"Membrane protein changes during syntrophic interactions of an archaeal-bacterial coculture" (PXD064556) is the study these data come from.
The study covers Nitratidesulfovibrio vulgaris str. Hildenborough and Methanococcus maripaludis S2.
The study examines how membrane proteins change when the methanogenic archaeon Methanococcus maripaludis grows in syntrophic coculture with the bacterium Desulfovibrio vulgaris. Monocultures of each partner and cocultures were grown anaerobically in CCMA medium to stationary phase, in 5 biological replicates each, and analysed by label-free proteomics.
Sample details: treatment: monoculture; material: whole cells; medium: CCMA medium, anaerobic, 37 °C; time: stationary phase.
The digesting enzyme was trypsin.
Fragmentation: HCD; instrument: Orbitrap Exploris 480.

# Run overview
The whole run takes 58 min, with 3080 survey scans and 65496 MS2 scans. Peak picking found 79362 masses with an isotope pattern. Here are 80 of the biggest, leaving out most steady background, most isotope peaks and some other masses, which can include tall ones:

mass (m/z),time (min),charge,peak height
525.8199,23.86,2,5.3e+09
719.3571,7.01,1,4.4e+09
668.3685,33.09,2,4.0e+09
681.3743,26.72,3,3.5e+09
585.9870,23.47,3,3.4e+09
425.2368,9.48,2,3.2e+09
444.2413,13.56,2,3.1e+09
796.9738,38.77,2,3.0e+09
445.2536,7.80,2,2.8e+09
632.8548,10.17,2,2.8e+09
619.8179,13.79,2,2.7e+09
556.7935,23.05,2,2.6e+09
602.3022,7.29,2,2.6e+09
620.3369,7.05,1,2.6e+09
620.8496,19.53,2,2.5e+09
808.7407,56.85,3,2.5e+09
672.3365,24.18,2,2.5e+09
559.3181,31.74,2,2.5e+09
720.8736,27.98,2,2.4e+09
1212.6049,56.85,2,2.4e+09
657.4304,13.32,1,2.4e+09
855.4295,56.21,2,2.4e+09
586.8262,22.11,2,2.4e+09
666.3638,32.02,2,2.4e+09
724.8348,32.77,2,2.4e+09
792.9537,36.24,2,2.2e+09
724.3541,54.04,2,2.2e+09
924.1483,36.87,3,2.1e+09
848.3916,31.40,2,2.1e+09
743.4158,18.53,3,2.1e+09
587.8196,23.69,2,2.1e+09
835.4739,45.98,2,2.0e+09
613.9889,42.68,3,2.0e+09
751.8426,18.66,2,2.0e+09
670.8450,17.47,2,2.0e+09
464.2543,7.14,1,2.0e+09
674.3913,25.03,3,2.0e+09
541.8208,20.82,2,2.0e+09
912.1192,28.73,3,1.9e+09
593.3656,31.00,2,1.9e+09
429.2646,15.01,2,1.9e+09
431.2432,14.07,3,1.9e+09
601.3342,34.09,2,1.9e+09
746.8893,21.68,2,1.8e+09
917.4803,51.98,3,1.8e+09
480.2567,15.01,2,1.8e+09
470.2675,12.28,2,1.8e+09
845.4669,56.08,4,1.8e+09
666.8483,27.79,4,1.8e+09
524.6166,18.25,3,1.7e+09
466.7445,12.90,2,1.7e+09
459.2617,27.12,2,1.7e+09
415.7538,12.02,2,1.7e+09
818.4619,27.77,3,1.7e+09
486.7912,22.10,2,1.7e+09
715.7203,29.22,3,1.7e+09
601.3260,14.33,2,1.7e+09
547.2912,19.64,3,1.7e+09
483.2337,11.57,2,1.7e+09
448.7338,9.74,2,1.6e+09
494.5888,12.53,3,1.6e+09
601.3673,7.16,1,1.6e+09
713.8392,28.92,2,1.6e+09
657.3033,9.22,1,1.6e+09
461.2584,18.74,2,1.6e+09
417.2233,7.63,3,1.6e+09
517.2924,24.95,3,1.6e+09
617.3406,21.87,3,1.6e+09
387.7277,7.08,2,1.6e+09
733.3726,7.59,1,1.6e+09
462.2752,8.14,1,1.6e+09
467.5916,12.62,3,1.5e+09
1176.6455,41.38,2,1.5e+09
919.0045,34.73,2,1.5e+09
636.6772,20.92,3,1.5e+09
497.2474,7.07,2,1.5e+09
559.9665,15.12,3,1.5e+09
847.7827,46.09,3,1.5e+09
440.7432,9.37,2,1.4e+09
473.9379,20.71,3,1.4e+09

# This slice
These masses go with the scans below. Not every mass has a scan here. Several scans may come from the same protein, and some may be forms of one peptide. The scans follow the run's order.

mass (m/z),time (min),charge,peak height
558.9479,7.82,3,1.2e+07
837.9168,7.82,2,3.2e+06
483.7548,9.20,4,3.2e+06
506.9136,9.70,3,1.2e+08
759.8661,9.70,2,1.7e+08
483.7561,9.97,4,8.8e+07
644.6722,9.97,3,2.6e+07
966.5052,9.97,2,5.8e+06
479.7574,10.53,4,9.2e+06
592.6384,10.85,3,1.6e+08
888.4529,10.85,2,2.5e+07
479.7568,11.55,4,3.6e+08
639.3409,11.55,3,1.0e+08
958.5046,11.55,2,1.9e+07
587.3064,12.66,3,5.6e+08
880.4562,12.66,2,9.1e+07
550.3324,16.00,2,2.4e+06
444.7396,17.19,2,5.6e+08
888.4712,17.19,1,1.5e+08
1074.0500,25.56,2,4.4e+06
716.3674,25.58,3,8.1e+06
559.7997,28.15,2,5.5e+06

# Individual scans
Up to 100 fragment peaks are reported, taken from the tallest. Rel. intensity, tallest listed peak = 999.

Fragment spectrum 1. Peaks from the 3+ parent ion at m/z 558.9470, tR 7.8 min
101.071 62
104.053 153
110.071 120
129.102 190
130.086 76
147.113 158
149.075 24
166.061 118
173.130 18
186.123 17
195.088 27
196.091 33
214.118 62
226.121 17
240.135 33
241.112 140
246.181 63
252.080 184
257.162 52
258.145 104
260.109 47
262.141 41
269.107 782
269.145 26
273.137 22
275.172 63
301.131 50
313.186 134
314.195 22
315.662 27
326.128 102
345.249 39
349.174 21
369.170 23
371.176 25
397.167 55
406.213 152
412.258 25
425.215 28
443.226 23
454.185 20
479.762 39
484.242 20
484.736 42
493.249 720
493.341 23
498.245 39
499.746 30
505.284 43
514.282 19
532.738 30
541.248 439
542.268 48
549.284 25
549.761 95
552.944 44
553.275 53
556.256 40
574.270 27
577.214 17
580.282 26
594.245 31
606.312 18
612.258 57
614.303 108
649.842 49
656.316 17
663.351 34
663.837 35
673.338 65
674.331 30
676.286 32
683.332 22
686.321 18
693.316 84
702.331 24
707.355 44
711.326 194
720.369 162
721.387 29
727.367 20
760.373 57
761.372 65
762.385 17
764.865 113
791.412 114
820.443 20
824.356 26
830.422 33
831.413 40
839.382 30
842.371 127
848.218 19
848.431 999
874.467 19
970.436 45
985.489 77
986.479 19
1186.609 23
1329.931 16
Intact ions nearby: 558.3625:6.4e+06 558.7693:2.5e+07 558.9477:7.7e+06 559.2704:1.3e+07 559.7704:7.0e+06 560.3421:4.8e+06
Likeliest peptide: REMGRPAAETQVSDK - good, 90%
Protein: Small ribosomal subunit protein eS8 (rps8e, P61300)
Peak labels: 101.07 -> immonium Q | 104.05 -> immonium M | 129.10 -> y1-H2O | 130.09 -> y1-NH3 | 147.11 -> y1 | 262.14 -> y2 | 315.66 -> b5^2+ | 349.17 -> y3 | 499.75 -> b9^2+ | 552.94 -> precursor-H2O^3+ | 553.28 -> precursor-NH3^3+ | 614.30 -> b11^2+ | 663.84 -> b12^2+ | 707.36 -> b13^2+ | 727.37 -> b6 | 764.87 -> b14^2+
Further peaks fit a co-eluting peptide: MHGAGGTVMQK, charge 2, m/z 558.77; its peaks: 269.11 -> b2 | 275.17 -> y2 | 326.13 -> b3 | 397.17 -> b4 | 406.21 -> y3 | 454.19 -> b5 | 505.28 -> y4 | 612.26 -> b7 | 663.35 -> y6 | 711.33 -> b8 | 720.37 -> y7 | 791.41 -> y8 | 842.37 -> b9 | 848.43 -> y9 | 985.49 -> y10

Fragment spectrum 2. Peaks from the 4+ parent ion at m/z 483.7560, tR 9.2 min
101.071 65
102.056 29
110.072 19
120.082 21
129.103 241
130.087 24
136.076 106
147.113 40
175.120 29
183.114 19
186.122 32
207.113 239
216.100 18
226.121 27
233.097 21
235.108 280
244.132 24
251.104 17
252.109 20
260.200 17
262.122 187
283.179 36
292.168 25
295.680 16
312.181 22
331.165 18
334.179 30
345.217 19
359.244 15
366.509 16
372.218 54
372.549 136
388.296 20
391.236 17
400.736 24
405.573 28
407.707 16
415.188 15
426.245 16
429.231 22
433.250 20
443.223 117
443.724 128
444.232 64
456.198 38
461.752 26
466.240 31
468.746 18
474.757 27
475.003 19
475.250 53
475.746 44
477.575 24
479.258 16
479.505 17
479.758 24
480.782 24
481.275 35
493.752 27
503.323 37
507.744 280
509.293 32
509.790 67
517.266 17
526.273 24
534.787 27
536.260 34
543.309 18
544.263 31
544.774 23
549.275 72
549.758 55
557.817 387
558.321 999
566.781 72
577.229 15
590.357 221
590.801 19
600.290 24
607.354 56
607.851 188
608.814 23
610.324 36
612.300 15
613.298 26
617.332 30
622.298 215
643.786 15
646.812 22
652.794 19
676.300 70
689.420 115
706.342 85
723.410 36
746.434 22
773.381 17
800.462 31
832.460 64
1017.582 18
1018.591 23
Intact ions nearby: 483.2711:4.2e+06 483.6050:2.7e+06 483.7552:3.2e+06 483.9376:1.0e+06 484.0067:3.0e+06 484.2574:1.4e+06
Likeliest peptide: REM[+15.9949]GRPAAETQVSDKIK - firm, 99%
Protein: Small ribosomal subunit protein eS8 (rps8e, P61300)
Peak labels: 101.07 -> immonium Q | 102.06 -> immonium E | 129.10 -> y1-H2O | 130.09 -> y1-NH3 | 147.11 -> y1 | 260.20 -> y2 | 295.68 -> y5^2+ | 331.17 -> int. SDK | 345.22 -> y6^2+ | 388.30 -> y3 | 400.74 -> y7-NH3^2+ | 407.71 -> b7^2+ | 443.22 -> b8^2+ | 443.72 -> b8^2+ iso1 | 479.26 -> precursor-H2O^4+ | 479.51 -> precursor-NH3^4+ | 479.76 -> precursor-NH3^4+ iso1 | 503.32 -> y4 | 507.74 -> b9^2+ | 549.28 -> b10-H2O^2+ | 549.76 -> b10-NH3^2+ | 590.36 -> y5 | 613.30 -> b11-H2O^2+ | 622.30 -> b11^2+ | 689.42 -> y6 | 706.34 -> b13-H2O^2+ | 800.46 -> y7-NH3
Further peaks fit a co-eluting peptide: AYVPGKSKEEIAR, charge 3, m/z 483.27; its peaks: 175.12 -> y1 | 235.11 -> b2 | 334.18 -> b3 | 359.24 -> y3 | 617.33 -> y5 | 832.46 -> y7

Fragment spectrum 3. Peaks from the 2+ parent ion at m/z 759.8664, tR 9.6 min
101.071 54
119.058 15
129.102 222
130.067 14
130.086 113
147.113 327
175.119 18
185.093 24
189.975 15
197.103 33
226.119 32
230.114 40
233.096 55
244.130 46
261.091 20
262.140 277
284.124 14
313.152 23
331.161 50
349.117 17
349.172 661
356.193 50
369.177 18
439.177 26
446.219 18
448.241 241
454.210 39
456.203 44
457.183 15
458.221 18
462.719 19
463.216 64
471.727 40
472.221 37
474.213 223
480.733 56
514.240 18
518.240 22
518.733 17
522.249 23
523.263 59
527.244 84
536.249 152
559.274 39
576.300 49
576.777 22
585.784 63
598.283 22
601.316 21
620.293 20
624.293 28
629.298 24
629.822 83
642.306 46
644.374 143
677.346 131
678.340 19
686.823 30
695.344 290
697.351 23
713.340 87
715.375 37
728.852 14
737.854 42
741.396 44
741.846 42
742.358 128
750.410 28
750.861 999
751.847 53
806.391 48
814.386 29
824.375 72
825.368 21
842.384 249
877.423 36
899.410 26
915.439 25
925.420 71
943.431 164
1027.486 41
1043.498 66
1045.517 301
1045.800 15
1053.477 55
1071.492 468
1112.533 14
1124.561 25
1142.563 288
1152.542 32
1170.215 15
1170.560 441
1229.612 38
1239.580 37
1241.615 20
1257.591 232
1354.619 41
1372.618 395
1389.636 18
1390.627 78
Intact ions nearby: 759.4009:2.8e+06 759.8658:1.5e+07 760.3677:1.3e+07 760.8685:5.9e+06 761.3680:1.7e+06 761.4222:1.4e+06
Relative to scan 1, this peptide measures about 156.10 Da lighter. Recurring here: that scan's y1, y2 and y3. Moved by the same mass, divided by the ion's charge: scan 1's b11^2+ to 536.25 (b10^2+ here), b12^2+ to 585.78 (b11^2+ here), b13^2+ to 629.30 (b12^2+ here).
Likeliest peptide: EMGRPAAETQVSDK - firm, 99%
Protein: Small ribosomal subunit protein eS8 (rps8e, P61300)
Peak labels: 101.07 -> immonium Q | 129.10 -> y1-H2O | 130.09 -> y1-NH3 | 147.11 -> y1 | 230.11 -> int. TQ | 233.10 -> a2 | 244.13 -> y2-H2O | 261.09 -> b2 | 262.14 -> y2 | 331.16 -> y3-H2O | 349.17 -> y3 | 369.18 -> int. PAAE | 446.22 -> a4 | 448.24 -> y4 | 456.20 -> b4-H2O | 457.18 -> b4-NH3 | 463.22 -> b9-H2O^2+ | 472.22 -> b9^2+ | 474.21 -> b4 | 523.26 -> y10^2+ | 527.24 -> b10-H2O^2+ | 536.25 -> b10^2+ | 559.27 -> y5-NH3 | 576.30 -> y5 | 576.78 -> b11-H2O^2+ | 585.78 -> b11^2+ | 598.28 -> int. PAAETQ | 601.32 -> y11^2+ | 620.29 -> b12-H2O^2+ | 624.29 -> b6-H2O | 629.30 -> b12^2+ | 629.82 -> y12^2+ | 642.31 -> b6 | 677.35 -> y6 | 695.34 -> y13^2+ | 713.34 -> b7 | 750.86 -> precursor-H2O^2+ | 806.39 -> y7 | 814.39 -> a8 | 824.38 -> b8-H2O | 842.38 -> b8 | 877.42 -> y8 | 915.44 -> a9 | 925.42 -> b9-H2O | 943.43 -> b9 | 1043.50 -> a10 | 1045.52 -> y10 | 1053.48 -> b10-H2O | 1071.49 -> b10 | 1142.56 -> a11 | 1152.54 -> b11-H2O | 1170.56 -> b11 | 1239.58 -> b12-H2O | 1241.62 -> y12-NH3 | 1257.59 -> b12 | 1354.62 -> b13-H2O | 1372.62 -> b13

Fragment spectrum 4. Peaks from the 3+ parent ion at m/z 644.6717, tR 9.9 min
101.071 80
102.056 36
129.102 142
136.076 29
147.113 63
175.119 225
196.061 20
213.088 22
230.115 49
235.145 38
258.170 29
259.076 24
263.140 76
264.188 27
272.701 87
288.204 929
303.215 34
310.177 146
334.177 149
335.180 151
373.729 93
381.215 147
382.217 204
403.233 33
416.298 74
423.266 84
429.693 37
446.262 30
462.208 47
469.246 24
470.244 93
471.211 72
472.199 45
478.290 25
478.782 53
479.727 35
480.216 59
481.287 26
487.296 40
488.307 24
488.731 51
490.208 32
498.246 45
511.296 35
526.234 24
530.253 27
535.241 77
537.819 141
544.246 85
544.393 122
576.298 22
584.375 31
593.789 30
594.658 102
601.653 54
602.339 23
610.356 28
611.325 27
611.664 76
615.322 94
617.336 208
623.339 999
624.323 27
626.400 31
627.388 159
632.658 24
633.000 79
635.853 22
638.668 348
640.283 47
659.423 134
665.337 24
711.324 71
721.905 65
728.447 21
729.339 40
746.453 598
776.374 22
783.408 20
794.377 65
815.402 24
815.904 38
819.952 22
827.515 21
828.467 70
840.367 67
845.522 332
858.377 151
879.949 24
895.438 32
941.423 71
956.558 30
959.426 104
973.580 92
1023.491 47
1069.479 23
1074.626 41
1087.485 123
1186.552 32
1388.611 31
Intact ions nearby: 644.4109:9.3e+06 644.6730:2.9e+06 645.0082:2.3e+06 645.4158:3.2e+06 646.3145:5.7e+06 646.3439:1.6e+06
Likeliest peptide: EM[+15.9949]GRPAAETQVSDKIKR - firm, 99%
Protein: Small ribosomal subunit protein eS8 (rps8e, P61300)
Peak labels: 101.07 -> immonium Q | 102.06 -> a1 | 175.12 -> y1 | 213.09 -> b2-CH4SO | 230.12 -> int. TQ | 259.08 -> b2-H2O | 264.19 -> y4-NH3^2+ | 272.70 -> y4^2+ | 303.22 -> y2 | 373.73 -> y6^2+ | 382.22 -> int. GRPA | 416.30 -> y3 | 423.27 -> y7^2+ | 429.69 -> b8^2+ | 471.21 -> b9-H2O^2+ | 472.20 -> b4-H2O | 478.29 -> y8-H2O^2+ | 478.78 -> y8-NH3^2+ | 480.22 -> b9^2+ | 487.30 -> y8^2+ | 490.21 -> b4 | 535.24 -> b10-H2O^2+ | 537.82 -> y9^2+ | 544.25 -> b10^2+ | 544.39 -> y4 | 601.65 -> y16^3+ | 602.34 -> y10^2+ | 623.34 -> precursor-CH4SO^3+ | 638.67 -> precursor-H2O^3+ | 640.28 -> b6-H2O | 659.42 -> y5 | 665.34 -> b7-CH4SO | 711.32 -> b7-H2O | 721.91 -> y13^2+ | 728.45 -> y6-H2O | 729.34 -> b7 | 746.45 -> y6 | 794.38 -> b8-CH4SO | 815.40 -> b15^2+ | 815.90 -> b15^2+ iso1 | 819.95 -> y15-NH3^2+ | 827.52 -> y7-H2O | 828.47 -> y15^2+ | 840.37 -> b8-H2O | 845.52 -> y7 | 858.38 -> b8 | 941.42 -> b9-H2O | 956.56 -> y8-NH3 | 959.43 -> b9 | 973.58 -> y8 | 1023.49 -> b10-CH4SO | 1069.48 -> b10-H2O | 1074.63 -> y9 | 1087.49 -> b10 | 1186.55 -> b11 | 1388.61 -> b13

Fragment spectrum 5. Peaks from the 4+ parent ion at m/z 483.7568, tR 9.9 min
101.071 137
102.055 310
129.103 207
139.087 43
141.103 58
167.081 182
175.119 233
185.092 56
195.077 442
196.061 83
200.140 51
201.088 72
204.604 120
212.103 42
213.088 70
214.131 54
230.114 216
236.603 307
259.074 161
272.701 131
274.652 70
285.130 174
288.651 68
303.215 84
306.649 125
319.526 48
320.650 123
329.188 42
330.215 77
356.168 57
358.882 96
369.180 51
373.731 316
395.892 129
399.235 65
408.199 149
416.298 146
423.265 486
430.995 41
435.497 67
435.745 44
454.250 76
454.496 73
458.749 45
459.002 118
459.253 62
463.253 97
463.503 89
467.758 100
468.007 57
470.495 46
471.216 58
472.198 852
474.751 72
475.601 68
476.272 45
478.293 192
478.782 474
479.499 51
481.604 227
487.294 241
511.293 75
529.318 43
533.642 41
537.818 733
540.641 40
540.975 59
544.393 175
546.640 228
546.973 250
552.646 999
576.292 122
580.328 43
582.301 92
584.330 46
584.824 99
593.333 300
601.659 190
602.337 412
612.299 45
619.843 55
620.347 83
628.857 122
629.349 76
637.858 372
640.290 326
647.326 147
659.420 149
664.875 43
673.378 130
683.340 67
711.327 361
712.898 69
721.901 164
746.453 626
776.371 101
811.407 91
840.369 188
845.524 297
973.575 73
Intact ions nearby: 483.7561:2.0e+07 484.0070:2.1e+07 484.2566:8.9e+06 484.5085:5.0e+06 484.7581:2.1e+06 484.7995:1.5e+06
The same neutral mass as scan 4, in a different charge state and at about the same time. Shared peaks include that scan's y7, y7^2+, y8, y8^2+, y9^2+, y10^2+, y13^2+ and y16^3+.
Likeliest peptide: EM[+15.9949]GRPAAETQVSDKIKR - firm, 99%
Protein: Small ribosomal subunit protein eS8 (rps8e, P61300)
Peak labels: 101.07 -> immonium Q | 102.06 -> a1 | 175.12 -> y1 | 200.14 -> y3-NH3^2+ | 201.09 -> int. AE | 212.10 -> int. TQ-H2O | 213.09 -> b2-CH4SO | 214.13 -> int. GR | 230.11 -> int. TQ | 236.60 -> b4-H2O^2+ | 259.07 -> b2-H2O | 272.70 -> y4^2+ | 285.13 -> b5-H2O^2+ | 303.22 -> y2 | 320.65 -> b6-H2O^2+ | 330.22 -> y5^2+ | 356.17 -> b7-H2O^2+ | 358.88 -> y9^3+ | 369.18 -> int. PAAE | 373.73 -> y6^2+ | 416.30 -> y3 | 423.27 -> y7^2+ | 467.76 -> precursor-CH4SO^4+ | 468.01 -> precursor-CH4SO^4+ iso1 | 471.22 -> b9-H2O^2+ | 472.20 -> b4-H2O | 478.29 -> y8-H2O^2+ | 478.78 -> y8-NH3^2+ | 479.50 -> precursor-NH3^4+ | 481.60 -> y13^3+ | 487.29 -> y8^2+ | 533.64 -> y14^3+ | 537.82 -> y9^2+ | 544.39 -> y4 | 552.65 -> y15^3+ | 593.33 -> y10-H2O^2+ | 601.66 -> y16^3+ | 602.34 -> y10^2+ | 628.86 -> y11-H2O^2+ | 629.35 -> y11-NH3^2+ | 637.86 -> y11^2+ | 640.29 -> b6-H2O | 659.42 -> y5 | 673.38 -> y12^2+ | 711.33 -> b7-H2O | 712.90 -> y13-H2O^2+ | 721.90 -> y13^2+ | 746.45 -> y6 | 840.37 -> b8-H2O | 845.52 -> y7 | 973.58 -> y8

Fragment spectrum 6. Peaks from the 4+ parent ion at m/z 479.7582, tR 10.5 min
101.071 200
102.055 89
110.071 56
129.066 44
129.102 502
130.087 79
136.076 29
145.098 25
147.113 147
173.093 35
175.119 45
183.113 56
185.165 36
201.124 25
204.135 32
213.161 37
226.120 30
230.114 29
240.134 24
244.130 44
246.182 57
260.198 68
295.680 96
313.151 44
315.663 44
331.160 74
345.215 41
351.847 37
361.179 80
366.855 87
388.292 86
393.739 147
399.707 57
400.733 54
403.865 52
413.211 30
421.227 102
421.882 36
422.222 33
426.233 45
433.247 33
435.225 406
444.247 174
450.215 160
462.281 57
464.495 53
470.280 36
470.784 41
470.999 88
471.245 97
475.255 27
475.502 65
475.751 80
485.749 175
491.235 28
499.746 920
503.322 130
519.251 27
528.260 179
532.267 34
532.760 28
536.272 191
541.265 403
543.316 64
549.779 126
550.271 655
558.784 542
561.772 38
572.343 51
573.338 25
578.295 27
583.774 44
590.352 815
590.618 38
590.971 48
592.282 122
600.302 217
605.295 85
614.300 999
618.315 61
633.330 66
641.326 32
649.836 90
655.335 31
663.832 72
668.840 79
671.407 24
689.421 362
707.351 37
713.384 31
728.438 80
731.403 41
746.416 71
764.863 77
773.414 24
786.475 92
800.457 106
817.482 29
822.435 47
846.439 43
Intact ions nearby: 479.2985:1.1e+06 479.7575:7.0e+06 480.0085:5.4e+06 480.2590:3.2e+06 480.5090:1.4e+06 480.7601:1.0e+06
Compared with scan 2, this peptide measures about 15.99 Da lighter. Recurring here: that scan's y1, y2, y3, y4, y5, y5^2+, y6 and y6^2+. Shifted by that mass, divided by the ion's charge: that scan's b7^2+ to 399.71, b8^2+ to 435.23, b9^2+ to 499.75, b11^2+ to 614.30.
Likeliest peptide: REMGRPAAETQVSDKIK - firm, 99%
Protein: Small ribosomal subunit protein eS8 (rps8e, P61300)
Peak labels: 101.07 -> immonium Q | 102.06 -> immonium E | 129.10 -> y1-H2O | 130.09 -> y1-NH3 | 147.11 -> y1 | 230.11 -> int. TQ | 240.13 -> int. PAA | 244.13 -> int. DK | 260.20 -> y2 | 295.68 -> y5^2+ | 313.15 -> int. SDK-H2O | 315.66 -> b5^2+ | 331.16 -> int. SDK | 345.22 -> y6^2+ | 388.29 -> y3 | 399.71 -> b7^2+ | 400.73 -> y7-NH3^2+ | 435.23 -> b8^2+ | 444.25 -> int. SDKI | 475.26 -> precursor-H2O^4+ | 475.50 -> precursor-NH3^4+ | 475.75 -> precursor-NH3^4+ iso1 | 491.24 -> b9-NH3^2+ | 499.75 -> b9^2+ | 503.32 -> y4 | 541.27 -> b10-H2O^2+ | 550.27 -> b10^2+ | 572.34 -> y5-H2O | 590.35 -> y5 | 605.30 -> b11-H2O^2+ | 614.30 -> b11^2+ | 663.83 -> b12^2+ | 671.41 -> y6-H2O | 689.42 -> y6 | 707.35 -> b13^2+ | 713.38 -> y13-NH3^2+ | 764.86 -> b14^2+ | 800.46 -> y7-NH3 | 817.48 -> y7

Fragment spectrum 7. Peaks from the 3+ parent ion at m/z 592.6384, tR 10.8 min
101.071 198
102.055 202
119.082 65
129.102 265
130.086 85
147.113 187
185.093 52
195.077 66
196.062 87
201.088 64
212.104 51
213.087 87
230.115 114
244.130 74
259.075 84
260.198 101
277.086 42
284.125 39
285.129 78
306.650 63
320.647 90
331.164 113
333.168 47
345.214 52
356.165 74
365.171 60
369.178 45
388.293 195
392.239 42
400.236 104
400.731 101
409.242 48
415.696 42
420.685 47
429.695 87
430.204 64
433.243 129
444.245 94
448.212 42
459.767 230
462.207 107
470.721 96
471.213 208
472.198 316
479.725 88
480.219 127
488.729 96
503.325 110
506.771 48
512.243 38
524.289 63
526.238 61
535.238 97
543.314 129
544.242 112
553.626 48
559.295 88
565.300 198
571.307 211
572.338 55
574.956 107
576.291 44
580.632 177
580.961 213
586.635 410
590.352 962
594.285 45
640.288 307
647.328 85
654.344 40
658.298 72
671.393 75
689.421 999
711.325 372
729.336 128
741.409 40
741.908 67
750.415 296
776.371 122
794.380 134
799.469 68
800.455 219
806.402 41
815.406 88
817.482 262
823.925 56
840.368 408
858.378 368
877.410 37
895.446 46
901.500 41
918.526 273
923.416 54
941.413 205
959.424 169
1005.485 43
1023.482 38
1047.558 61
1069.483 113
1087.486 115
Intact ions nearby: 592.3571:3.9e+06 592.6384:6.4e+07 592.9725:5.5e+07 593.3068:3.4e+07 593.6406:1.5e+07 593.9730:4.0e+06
Compared with scan 4, the neutral mass is about 156.10 Da lighter. The peaks in common include scan 4's b7, b8, b8^2+, b9, b9^2+, b10, b10^2+ and b15^2+. Shifted by that mass: scan 4's y2 to 147.11 (y1 here), y3 to 260.20 (y2 here), y4 to 388.29 (y3 here), y5 to 503.33 (y4 here), y6 to 590.35 (y5 here).
Likeliest peptide: EM[+15.9949]GRPAAETQVSDKIK - firm, 99%
Protein: Small ribosomal subunit protein eS8 (rps8e, P61300)
Peak labels: 101.07 -> immonium Q | 102.06 -> a1 | 129.10 -> y1-H2O | 130.09 -> y1-NH3 | 147.11 -> y1 | 201.09 -> int. AE | 212.10 -> int. TQ-H2O | 213.09 -> b2-CH4SO | 230.12 -> int. TQ | 244.13 -> int. DK | 259.08 -> b2-H2O | 260.20 -> y2 | 277.09 -> b2 | 285.13 -> b5-H2O^2+ | 320.65 -> b6-H2O^2+ | 331.16 -> int. SDK | 345.21 -> y6^2+ | 356.17 -> b7-H2O^2+ | 365.17 -> b7^2+ | 369.18 -> int. PAAE | 388.29 -> y3 | 400.24 -> y7-H2O^2+ | 400.73 -> y7-NH3^2+ | 409.24 -> y7^2+ | 420.69 -> b8-H2O^2+ | 429.70 -> b8^2+ | 444.25 -> int. SDKI | 459.77 -> y8^2+ | 471.21 -> b9-H2O^2+ | 472.20 -> b4-H2O | 480.22 -> b9^2+ | 503.33 -> y4 | 524.29 -> y9^2+ | 535.24 -> b10-H2O^2+ | 544.24 -> b10^2+ | 571.31 -> precursor-CH4SO^3+ | 572.34 -> y5-H2O | 586.64 -> precursor-H2O^3+ | 590.35 -> y5 | 640.29 -> b6-H2O | 658.30 -> b6 | 689.42 -> y6 | 711.33 -> b7-H2O | 729.34 -> b7 | 741.41 -> y14-H2O^2+ | 741.91 -> y14-NH3^2+ | 750.42 -> y14^2+ | 794.38 -> b8-CH4SO | 799.47 -> y7-H2O | 800.46 -> y7-NH3 | 806.40 -> b15-H2O^2+ | 815.41 -> b15^2+ | 817.48 -> y7 | 823.93 -> y15^2+ | 840.37 -> b8-H2O | 858.38 -> b8 | 901.50 -> y8-NH3 | 918.53 -> y8 | 941.41 -> b9-H2O | 959.42 -> b9 | 1023.48 -> b10-CH4SO | 1047.56 -> y9 | 1069.48 -> b10-H2O | 1087.49 -> b10

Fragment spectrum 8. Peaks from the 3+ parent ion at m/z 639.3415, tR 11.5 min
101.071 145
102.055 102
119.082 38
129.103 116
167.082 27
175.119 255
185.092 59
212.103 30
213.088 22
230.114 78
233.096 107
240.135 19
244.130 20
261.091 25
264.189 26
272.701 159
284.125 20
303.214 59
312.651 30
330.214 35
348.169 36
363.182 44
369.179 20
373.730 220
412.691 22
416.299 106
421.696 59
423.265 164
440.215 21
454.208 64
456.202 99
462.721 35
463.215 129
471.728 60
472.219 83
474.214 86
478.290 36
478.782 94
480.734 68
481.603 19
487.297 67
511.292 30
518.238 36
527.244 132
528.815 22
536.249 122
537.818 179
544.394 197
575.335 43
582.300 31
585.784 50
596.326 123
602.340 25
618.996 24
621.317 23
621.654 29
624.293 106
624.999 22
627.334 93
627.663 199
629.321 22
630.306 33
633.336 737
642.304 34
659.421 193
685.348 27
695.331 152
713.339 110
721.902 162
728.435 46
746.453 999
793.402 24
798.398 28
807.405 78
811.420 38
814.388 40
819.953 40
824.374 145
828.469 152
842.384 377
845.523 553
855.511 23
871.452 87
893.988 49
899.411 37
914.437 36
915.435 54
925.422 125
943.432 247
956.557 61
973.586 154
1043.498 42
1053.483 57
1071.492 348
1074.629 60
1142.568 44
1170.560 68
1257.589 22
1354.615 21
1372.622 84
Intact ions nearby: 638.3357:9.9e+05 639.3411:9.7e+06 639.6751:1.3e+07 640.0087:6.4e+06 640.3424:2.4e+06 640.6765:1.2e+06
Compared with scan 4, the neutral mass is about 15.99 Da lighter. Shared peaks include scan 4's y7^2+, y8, y8^2+, y9, y9^2+, y10^2+, y13^2+ and y15^2+. Shifted by that mass, divided by the ion's charge: scan 4's b4 to 474.21, b7 to 713.34, b8 to 842.38, b8^2+ to 421.70, b9 to 943.43.
Likeliest peptide: EMGRPAAETQVSDKIKR - firm, 99%
Protein: Small ribosomal subunit protein eS8 (rps8e, P61300)
Peak labels: 101.07 -> immonium Q | 102.06 -> a1 | 175.12 -> y1 | 212.10 -> int. TQ-H2O | 230.11 -> int. TQ | 233.10 -> a2 | 240.14 -> int. PAA | 244.13 -> int. DK | 261.09 -> b2 | 264.19 -> y4-NH3^2+ | 272.70 -> y4^2+ | 303.21 -> y2 | 312.65 -> b6-H2O^2+ | 330.21 -> y5^2+ | 348.17 -> b7-H2O^2+ | 369.18 -> int. PAAE | 373.73 -> y6^2+ | 412.69 -> b8-H2O^2+ | 416.30 -> y3 | 421.70 -> b8^2+ | 423.27 -> y7^2+ | 456.20 -> b4-H2O | 463.22 -> b9-H2O^2+ | 472.22 -> b9^2+ | 474.21 -> b4 | 478.29 -> y8-H2O^2+ | 478.78 -> y8-NH3^2+ | 487.30 -> y8^2+ | 527.24 -> b10-H2O^2+ | 528.82 -> y9-H2O^2+ | 536.25 -> b10^2+ | 537.82 -> y9^2+ | 544.39 -> y4 | 585.78 -> b11^2+ | 596.33 -> y16^3+ | 602.34 -> y10^2+ | 624.29 -> b6-H2O | 633.34 -> precursor-H2O^3+ | 642.30 -> b6 | 659.42 -> y5 | 685.35 -> a7 | 695.33 -> b7-H2O | 713.34 -> b7 | 721.90 -> y13^2+ | 746.45 -> y6 | 798.40 -> b15-H2O^2+ | 807.41 -> b15^2+ | 814.39 -> a8 | 819.95 -> y15-NH3^2+ | 824.37 -> b8-H2O | 828.47 -> y15^2+ | 842.38 -> b8 | 845.52 -> y7 | 871.45 -> b16^2+ | 893.99 -> y16^2+ | 915.44 -> a9 | 925.42 -> b9-H2O | 943.43 -> b9 | 956.56 -> y8-NH3 | 973.59 -> y8 | 1043.50 -> a10 | 1053.48 -> b10-H2O | 1071.49 -> b10 | 1074.63 -> y9 | 1142.57 -> a11 | 1170.56 -> b11 | 1257.59 -> b12 | 1354.62 -> b13-H2O | 1372.62 -> b13

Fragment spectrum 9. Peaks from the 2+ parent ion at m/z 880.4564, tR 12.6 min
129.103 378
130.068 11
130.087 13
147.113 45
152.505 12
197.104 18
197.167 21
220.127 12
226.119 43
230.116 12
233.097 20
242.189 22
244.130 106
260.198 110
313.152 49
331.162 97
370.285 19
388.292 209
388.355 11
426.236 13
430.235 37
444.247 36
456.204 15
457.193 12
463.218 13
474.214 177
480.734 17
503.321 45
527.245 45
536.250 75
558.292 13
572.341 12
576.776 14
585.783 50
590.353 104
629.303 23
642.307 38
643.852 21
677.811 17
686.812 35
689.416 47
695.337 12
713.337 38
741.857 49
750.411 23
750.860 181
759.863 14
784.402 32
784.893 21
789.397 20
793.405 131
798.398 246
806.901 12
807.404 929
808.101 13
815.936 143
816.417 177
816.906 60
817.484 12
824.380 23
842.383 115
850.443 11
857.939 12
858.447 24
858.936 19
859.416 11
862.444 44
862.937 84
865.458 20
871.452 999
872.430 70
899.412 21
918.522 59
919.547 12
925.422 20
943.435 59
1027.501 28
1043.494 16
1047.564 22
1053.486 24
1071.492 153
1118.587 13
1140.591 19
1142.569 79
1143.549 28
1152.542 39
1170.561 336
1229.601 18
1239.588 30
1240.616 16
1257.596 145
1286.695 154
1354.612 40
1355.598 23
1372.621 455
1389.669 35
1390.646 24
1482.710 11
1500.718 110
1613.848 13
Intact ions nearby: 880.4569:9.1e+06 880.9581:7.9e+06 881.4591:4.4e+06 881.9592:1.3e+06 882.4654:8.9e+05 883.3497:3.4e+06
Compared with scan 7, the neutral mass is about 16.00 Da lighter. The peaks in common include scan 7's y3, y4, y5, y6, y7, y8, y9 and y14^2+. Moved by the same mass: scan 7's b6 to 642.31, b7 to 713.34, b8 to 842.38, b9 to 943.44, b10 to 1071.49.
Likeliest peptide: EMGRPAAETQVSDKIK - firm, 99%
Protein: Small ribosomal subunit protein eS8 (rps8e, P61300)
Peak labels: 129.10 -> y1-H2O | 130.09 -> y1-NH3 | 147.11 -> y1 | 230.12 -> int. TQ | 233.10 -> a2 | 242.19 -> y2-H2O | 244.13 -> int. DK | 260.20 -> y2 | 313.15 -> int. SDK-H2O | 331.16 -> int. SDK | 370.29 -> y3-H2O | 388.29 -> y3 | 444.25 -> int. SDKI | 456.20 -> b4-H2O | 457.19 -> b4-NH3 | 463.22 -> b9-H2O^2+ | 474.21 -> b4 | 503.32 -> y4 | 527.25 -> b10-H2O^2+ | 536.25 -> b10^2+ | 572.34 -> y5-H2O | 576.78 -> b11-H2O^2+ | 585.78 -> b11^2+ | 590.35 -> y5 | 629.30 -> b12^2+ | 642.31 -> b6 | 643.85 -> y12^2+ | 677.81 -> b13-H2O^2+ | 686.81 -> b13^2+ | 689.42 -> y6 | 695.34 -> b7-H2O | 713.34 -> b7 | 741.86 -> b14-H2O^2+ | 750.41 -> y14^2+ | 750.86 -> b14^2+ | 798.40 -> b15-H2O^2+ | 807.40 -> b15^2+ | 815.94 -> y15^2+ | 817.48 -> y7 | 824.38 -> b8-H2O | 842.38 -> b8 | 871.45 -> precursor-H2O^2+ | 918.52 -> y8 | 925.42 -> b9-H2O | 943.44 -> b9 | 1043.49 -> a10 | 1047.56 -> y9 | 1053.49 -> b10-H2O | 1071.49 -> b10 | 1142.57 -> a11 | 1152.54 -> b11-H2O | 1170.56 -> b11 | 1229.60 -> a12 | 1239.59 -> b12-H2O | 1257.60 -> b12 | 1286.70 -> y12 | 1354.61 -> b13-H2O | 1355.60 -> b13-NH3 | 1372.62 -> b13 | 1482.71 -> b14-H2O | 1500.72 -> b14 | 1613.85 -> y15-NH3

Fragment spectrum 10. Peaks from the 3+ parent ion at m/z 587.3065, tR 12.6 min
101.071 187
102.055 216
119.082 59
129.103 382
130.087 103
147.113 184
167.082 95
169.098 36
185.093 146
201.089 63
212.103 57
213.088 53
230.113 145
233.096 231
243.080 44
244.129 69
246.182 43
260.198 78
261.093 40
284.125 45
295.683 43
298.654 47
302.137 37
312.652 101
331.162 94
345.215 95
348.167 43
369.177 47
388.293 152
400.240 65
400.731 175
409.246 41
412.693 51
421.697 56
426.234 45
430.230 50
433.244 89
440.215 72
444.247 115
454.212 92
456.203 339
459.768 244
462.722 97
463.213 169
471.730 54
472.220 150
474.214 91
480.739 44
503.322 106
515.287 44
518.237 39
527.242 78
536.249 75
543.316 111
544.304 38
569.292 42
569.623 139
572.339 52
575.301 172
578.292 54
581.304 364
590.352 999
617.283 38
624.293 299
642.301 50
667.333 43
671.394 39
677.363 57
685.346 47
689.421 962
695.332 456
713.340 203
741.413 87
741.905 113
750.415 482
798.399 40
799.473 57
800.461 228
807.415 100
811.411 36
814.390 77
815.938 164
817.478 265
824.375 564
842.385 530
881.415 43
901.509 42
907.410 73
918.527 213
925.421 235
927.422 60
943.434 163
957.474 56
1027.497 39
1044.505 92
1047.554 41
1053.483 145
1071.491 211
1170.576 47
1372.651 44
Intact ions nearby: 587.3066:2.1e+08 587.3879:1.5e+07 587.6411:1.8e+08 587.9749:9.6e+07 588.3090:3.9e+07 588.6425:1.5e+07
The same neutral mass as scan 9, at another charge and at about the same time. Recurring here: that scan's y3, y4, y5, y6, y7, y8, y14^2+ and y15^2+.
Likeliest peptide: EMGRPAAETQVSDKIK - firm, 99%
Protein: Small ribosomal subunit protein eS8 (rps8e, P61300)
Peak labels: 101.07 -> immonium Q | 102.06 -> a1 | 129.10 -> y1-H2O | 130.09 -> y1-NH3 | 147.11 -> y1 | 169.10 -> int. PA | 201.09 -> int. AE | 212.10 -> int. TQ-H2O | 230.11 -> int. TQ | 233.10 -> a2 | 243.08 -> b2-H2O | 244.13 -> int. DK | 260.20 -> y2 | 261.09 -> b2 | 284.13 -> int. AET-H2O | 295.68 -> y5^2+ | 302.14 -> int. AET | 312.65 -> b6-H2O^2+ | 331.16 -> int. SDK | 345.22 -> y6^2+ | 348.17 -> b7-H2O^2+ | 369.18 -> int. PAAE | 388.29 -> y3 | 400.24 -> y7-H2O^2+ | 400.73 -> y7-NH3^2+ | 409.25 -> y7^2+ | 412.69 -> b8-H2O^2+ | 421.70 -> b8^2+ | 430.23 -> int. VSDK | 444.25 -> int. SDKI | 456.20 -> b4-H2O | 459.77 -> y8^2+ | 463.21 -> b9-H2O^2+ | 472.22 -> b9^2+ | 474.21 -> b4 | 503.32 -> y4 | 515.29 -> y9-H2O^2+ | 527.24 -> b10-H2O^2+ | 536.25 -> b10^2+ | 572.34 -> y5-H2O | 581.30 -> precursor-H2O^3+ | 590.35 -> y5 | 624.29 -> b6-H2O | 642.30 -> b6 | 685.35 -> a7 | 689.42 -> y6 | 695.33 -> b7-H2O | 713.34 -> b7 | 741.41 -> y14-H2O^2+ | 741.91 -> y14-NH3^2+ | 750.42 -> y14^2+ | 798.40 -> b15-H2O^2+ | 799.47 -> y7-H2O | 800.46 -> y7-NH3 | 814.39 -> a8 | 815.94 -> y15^2+ | 817.48 -> y7 | 824.38 -> b8-H2O | 842.39 -> b8 | 901.51 -> y8-NH3 | 918.53 -> y8 | 925.42 -> b9-H2O | 943.43 -> b9 | 1053.48 -> b10-H2O | 1071.49 -> b10

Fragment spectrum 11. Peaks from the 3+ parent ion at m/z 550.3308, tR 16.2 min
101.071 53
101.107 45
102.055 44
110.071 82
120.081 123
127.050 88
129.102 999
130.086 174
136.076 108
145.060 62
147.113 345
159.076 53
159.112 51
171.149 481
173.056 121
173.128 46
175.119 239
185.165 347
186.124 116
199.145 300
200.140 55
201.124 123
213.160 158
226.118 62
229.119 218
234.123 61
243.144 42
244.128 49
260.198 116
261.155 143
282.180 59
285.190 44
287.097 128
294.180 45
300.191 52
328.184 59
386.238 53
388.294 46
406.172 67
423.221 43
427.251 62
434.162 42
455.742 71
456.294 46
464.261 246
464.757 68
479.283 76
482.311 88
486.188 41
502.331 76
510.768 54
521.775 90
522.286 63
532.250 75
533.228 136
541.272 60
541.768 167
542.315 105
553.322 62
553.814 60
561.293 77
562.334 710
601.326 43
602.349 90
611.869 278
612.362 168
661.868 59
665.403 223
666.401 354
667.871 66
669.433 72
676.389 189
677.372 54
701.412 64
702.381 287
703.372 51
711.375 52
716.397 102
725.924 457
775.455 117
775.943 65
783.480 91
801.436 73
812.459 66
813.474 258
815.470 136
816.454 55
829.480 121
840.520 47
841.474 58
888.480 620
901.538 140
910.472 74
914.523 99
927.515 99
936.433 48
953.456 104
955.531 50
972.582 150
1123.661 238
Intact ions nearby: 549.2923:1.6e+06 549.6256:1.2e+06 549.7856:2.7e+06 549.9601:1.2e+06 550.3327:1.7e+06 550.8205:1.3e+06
Likeliest peptide: unidentified
Several fragments fit a peptide of similar m/z: SGKINDLLNK, charge 2, m/z 551.32; its peaks: 145.06 -> b2 | 147.11 -> y1 | 261.16 -> y2 | 386.24 -> b4 | 602.35 -> y5 | 716.40 -> y6 | 829.48 -> y7 | 841.47 -> b8

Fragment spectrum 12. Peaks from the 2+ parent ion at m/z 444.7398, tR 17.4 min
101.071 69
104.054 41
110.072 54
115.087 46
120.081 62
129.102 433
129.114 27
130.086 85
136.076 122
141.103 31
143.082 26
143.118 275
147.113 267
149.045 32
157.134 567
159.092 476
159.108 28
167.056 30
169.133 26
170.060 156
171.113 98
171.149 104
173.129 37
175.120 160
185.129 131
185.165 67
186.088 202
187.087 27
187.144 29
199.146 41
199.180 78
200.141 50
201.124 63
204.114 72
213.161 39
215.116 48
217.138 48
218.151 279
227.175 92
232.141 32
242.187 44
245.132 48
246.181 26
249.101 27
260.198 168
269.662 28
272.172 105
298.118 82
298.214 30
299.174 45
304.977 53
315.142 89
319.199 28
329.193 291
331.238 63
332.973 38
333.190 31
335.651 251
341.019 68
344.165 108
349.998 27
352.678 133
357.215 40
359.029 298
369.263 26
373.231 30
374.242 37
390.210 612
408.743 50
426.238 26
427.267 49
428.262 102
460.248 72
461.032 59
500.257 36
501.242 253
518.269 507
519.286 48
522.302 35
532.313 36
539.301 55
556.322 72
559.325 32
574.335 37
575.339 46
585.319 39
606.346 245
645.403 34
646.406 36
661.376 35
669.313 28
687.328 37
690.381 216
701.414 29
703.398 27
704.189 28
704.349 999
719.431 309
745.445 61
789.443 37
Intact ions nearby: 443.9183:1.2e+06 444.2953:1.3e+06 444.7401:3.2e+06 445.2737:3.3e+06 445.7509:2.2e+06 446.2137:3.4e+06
Likeliest peptide: AIWQGASR - good, 95%
Protein: Small ribosomal subunit protein eS8 (rps8e, P61300)
Peak labels: 101.07 -> immonium Q | 129.11 -> immonium R | 157.13 -> a2 | 159.09 -> immonium W | 175.12 -> y1 | 185.13 -> b2 | 333.19 -> y3 | 344.17 -> y6-NH3^2+ | 352.68 -> y6^2+ | 390.21 -> y4 | 500.26 -> y5-H2O | 501.24 -> y5-NH3 | 518.27 -> y5 | 687.33 -> y6-NH3 | 704.35 -> y6

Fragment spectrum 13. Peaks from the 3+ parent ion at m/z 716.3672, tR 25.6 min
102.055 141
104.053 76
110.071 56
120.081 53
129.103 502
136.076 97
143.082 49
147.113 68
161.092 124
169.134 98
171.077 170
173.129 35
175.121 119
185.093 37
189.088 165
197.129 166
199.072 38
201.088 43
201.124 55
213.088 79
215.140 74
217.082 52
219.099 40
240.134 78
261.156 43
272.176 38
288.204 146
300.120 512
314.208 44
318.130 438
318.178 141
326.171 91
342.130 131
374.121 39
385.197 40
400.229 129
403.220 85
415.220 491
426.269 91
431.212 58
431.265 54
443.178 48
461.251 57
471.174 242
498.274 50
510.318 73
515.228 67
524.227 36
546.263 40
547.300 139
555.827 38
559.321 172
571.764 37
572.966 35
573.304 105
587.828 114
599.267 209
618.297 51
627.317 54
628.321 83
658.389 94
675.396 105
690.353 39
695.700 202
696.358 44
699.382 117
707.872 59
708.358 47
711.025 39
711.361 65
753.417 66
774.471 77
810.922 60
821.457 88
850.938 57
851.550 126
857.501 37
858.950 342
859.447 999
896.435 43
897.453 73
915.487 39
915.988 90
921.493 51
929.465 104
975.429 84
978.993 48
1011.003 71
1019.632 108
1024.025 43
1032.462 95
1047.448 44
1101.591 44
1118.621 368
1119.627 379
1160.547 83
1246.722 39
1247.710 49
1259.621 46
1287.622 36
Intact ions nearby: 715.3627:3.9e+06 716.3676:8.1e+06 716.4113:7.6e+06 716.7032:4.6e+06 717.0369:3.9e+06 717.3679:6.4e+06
Likeliest peptide: TSEIPDEEKPSIYVGAIGNK - firm, 99%
Protein: Iron transport Periplasmic binding protein (MMP1178, Q6LY15)
Peak labels: 102.06 -> immonium E | 129.10 -> y1-H2O | 136.08 -> immonium Y | 147.11 -> y1 | 161.09 -> a2 | 171.08 -> b2-H2O | 189.09 -> b2 | 261.16 -> y2 | 300.12 -> b3-H2O | 318.13 -> b3 | 318.18 -> y3 | 326.17 -> int. IPD | 342.13 -> int. PDE | 374.12 -> int. DEE | 403.22 -> a4 | 426.27 -> int. KPSI | 431.21 -> b4 | 431.27 -> y4 | 471.17 -> int. PDEE | 559.32 -> y6 | 599.27 -> int. PDEEK | 658.39 -> y7 | 821.46 -> y8 | 858.95 -> y16^2+ | 915.49 -> y17^2+ | 1101.59 -> y11-NH3 | 1118.62 -> y11 | 1119.63 -> y11 iso1 | 1246.72 -> y12

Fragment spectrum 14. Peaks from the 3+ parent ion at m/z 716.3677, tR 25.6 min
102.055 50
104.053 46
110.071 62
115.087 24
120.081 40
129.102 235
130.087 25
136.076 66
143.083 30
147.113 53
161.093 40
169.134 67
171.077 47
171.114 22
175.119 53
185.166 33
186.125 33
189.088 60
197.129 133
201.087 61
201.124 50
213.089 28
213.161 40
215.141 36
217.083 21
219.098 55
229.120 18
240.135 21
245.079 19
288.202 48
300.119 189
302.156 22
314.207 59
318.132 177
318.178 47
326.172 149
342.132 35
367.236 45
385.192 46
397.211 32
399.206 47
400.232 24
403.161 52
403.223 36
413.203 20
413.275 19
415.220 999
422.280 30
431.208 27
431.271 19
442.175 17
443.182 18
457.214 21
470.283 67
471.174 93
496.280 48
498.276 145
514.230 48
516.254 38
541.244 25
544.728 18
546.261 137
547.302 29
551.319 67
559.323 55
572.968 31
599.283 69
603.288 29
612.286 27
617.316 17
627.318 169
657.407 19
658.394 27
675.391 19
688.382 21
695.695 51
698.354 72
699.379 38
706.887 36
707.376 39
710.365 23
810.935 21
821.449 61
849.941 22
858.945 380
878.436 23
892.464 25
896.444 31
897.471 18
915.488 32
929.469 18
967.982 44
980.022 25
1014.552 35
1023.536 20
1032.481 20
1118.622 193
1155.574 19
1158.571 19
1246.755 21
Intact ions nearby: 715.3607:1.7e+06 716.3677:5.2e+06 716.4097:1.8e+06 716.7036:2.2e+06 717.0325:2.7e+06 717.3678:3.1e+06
The same precursor as scan 13 and at about the same time. Recurring here: that scan's y1, y3, y6, y7, y8, y11, y16^2+ and y17^2+.
Likeliest peptide: TSEIPDEEKPSIYVGAIGNK - firm, 99%
Protein: Iron transport Periplasmic binding protein (MMP1178, Q6LY15)
Peak labels: 102.06 -> immonium E | 129.10 -> y1-H2O | 130.09 -> y1-NH3 | 136.08 -> immonium Y | 147.11 -> y1 | 161.09 -> a2 | 171.08 -> b2-H2O | 189.09 -> b2 | 300.12 -> b3-H2O | 318.13 -> b3 | 318.18 -> y3 | 326.17 -> int. IPD | 342.13 -> int. PDE | 413.20 -> b4-H2O | 431.21 -> b4 | 471.17 -> int. PDEE | 559.32 -> y6 | 658.39 -> y7 | 688.38 -> y13^2+ | 710.37 -> precursor-H2O^3+ | 821.45 -> y8 | 849.94 -> y16-H2O^2+ | 858.95 -> y16^2+ | 915.49 -> y17^2+ | 980.02 -> y18^2+ | 1023.54 -> y19^2+ | 1118.62 -> y11

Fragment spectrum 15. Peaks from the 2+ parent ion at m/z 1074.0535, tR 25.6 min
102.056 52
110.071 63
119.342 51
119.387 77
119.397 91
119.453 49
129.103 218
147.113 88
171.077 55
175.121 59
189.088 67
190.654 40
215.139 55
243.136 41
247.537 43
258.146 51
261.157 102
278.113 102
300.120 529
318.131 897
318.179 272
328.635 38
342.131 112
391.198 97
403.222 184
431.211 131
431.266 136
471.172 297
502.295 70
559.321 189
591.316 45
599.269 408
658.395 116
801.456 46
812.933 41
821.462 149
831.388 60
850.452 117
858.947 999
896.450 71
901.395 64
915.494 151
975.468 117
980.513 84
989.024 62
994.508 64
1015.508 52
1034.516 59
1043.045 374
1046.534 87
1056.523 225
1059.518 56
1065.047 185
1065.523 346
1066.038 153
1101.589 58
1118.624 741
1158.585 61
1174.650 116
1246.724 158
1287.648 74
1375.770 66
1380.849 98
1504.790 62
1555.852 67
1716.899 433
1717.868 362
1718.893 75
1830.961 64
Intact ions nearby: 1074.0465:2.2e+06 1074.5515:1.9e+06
The same neutral mass as scan 14, at another charge and at about the same time. Recurring here: scan 14's y1, y3, y6, y7, y8, y11, y16^2+ and y17^2+.
Likeliest peptide: TSEIPDEEKPSIYVGAIGNK - firm, 99%
Protein: Iron transport Periplasmic binding protein (MMP1178, Q6LY15)
Peak labels: 102.06 -> immonium E | 129.10 -> y1-H2O | 147.11 -> y1 | 171.08 -> b2-H2O | 189.09 -> b2 | 215.14 -> int. EI-CO | 243.14 -> int. EI | 258.15 -> int. EK | 261.16 -> y2 | 300.12 -> b3-H2O | 318.13 -> b3 | 318.18 -> y3 | 342.13 -> int. PDE | 391.20 -> int. YVGA | 403.22 -> a4 | 431.21 -> b4 | 431.27 -> y4 | 471.17 -> int. PDEE | 502.30 -> y5 | 559.32 -> y6 | 599.27 -> int. PDEEK | 658.40 -> y7 | 821.46 -> y8 | 858.95 -> y16^2+ | 901.40 -> b8 | 915.49 -> y17^2+ | 1065.05 -> precursor-H2O^2+ | 1065.52 -> precursor-NH3^2+ | 1101.59 -> y11-NH3 | 1118.62 -> y11 | 1246.72 -> y12 | 1375.77 -> y13 | 1504.79 -> y14 | 1716.90 -> y16

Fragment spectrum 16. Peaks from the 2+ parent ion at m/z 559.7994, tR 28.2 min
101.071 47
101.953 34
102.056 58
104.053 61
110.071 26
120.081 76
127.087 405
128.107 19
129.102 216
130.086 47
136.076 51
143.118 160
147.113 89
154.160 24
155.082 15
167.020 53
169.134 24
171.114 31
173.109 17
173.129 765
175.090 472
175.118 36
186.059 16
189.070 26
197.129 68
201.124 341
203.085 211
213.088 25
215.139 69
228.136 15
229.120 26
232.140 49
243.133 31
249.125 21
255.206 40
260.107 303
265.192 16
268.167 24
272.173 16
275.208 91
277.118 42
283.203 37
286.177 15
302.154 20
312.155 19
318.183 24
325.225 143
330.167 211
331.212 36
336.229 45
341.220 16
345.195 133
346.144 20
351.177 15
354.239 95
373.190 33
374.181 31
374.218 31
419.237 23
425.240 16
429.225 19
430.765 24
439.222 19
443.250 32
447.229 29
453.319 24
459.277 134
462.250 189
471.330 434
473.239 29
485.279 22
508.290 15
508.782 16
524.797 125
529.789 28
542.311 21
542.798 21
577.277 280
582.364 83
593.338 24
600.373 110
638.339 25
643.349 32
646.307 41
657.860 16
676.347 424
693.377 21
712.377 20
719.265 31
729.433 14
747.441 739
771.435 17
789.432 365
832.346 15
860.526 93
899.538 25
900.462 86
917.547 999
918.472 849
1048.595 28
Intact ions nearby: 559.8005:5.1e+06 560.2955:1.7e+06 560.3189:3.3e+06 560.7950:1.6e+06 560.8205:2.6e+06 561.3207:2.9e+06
Likeliest peptide: TVEIVDMVGR - firm, 99%
Protein: Iron transport Periplasmic binding protein (MMP1178, Q6LY15)
Peak labels: 102.06 -> immonium E | 104.05 -> immonium M | 173.13 -> a2 | 175.12 -> y1 | 201.12 -> b2 | 232.14 -> y2 | 312.16 -> b3-H2O | 330.17 -> b3 | 331.21 -> y3 | 346.14 -> int. VDM | 425.24 -> b4-H2O | 443.25 -> b4 | 462.25 -> y4 | 577.28 -> y5 | 676.35 -> y6 | 789.43 -> y7 | 900.46 -> y8-H2O | 918.47 -> y8

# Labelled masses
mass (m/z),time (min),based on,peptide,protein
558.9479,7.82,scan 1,REMGRPAAETQVSDK,rps8e
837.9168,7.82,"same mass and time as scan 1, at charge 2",REMGRPAAETQVSDK,rps8e
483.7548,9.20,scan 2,REM[+15.9949]GRPAAETQVSDKIK,rps8e
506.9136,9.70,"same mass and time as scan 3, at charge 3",EMGRPAAETQVSDK,rps8e
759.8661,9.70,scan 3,EMGRPAAETQVSDK,rps8e
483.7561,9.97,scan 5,EM[+15.9949]GRPAAETQVSDKIKR,rps8e
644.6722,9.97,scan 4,EM[+15.9949]GRPAAETQVSDKIKR,rps8e
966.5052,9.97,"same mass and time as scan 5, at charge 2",EM[+15.9949]GRPAAETQVSDKIKR,rps8e
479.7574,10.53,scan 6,REMGRPAAETQVSDKIK,rps8e
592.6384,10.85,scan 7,EM[+15.9949]GRPAAETQVSDKIK,rps8e
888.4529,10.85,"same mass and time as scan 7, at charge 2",EM[+15.9949]GRPAAETQVSDKIK,rps8e
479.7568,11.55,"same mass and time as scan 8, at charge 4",EMGRPAAETQVSDKIKR,rps8e
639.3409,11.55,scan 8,EMGRPAAETQVSDKIKR,rps8e
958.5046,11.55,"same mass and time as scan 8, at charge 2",EMGRPAAETQVSDKIKR,rps8e
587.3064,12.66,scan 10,EMGRPAAETQVSDKIK,rps8e
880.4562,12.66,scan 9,EMGRPAAETQVSDKIK,rps8e
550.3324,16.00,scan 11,unknown,-
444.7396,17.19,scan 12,AIWQGASR,rps8e
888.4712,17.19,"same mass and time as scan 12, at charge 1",AIWQGASR,rps8e
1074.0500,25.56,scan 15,TSEIPDEEKPSIYVGAIGNK,Iron transport Periplasmic binding protein (Q6LY15)
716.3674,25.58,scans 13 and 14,TSEIPDEEKPSIYVGAIGNK,Iron transport Periplasmic binding protein (Q6LY15)
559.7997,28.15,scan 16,TVEIVDMVGR,Iron transport Periplasmic binding protein (Q6LY15)

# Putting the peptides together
- Scans 1, 2, 3, 4, 5, 6, 7, 8, 9, 10 and 12: 6 peptides of Small ribosomal subunit protein eS8 (rps8e, P61300). These scans cover residues 2-9 and 26-43 of its 128 residues.
- Scans 13, 14, 15 and 16: 2 peptides of Iron transport Periplasmic binding protein (MMP1178, Q6LY15). These scans cover residues 37-46 and 203-222 of its 373 residues.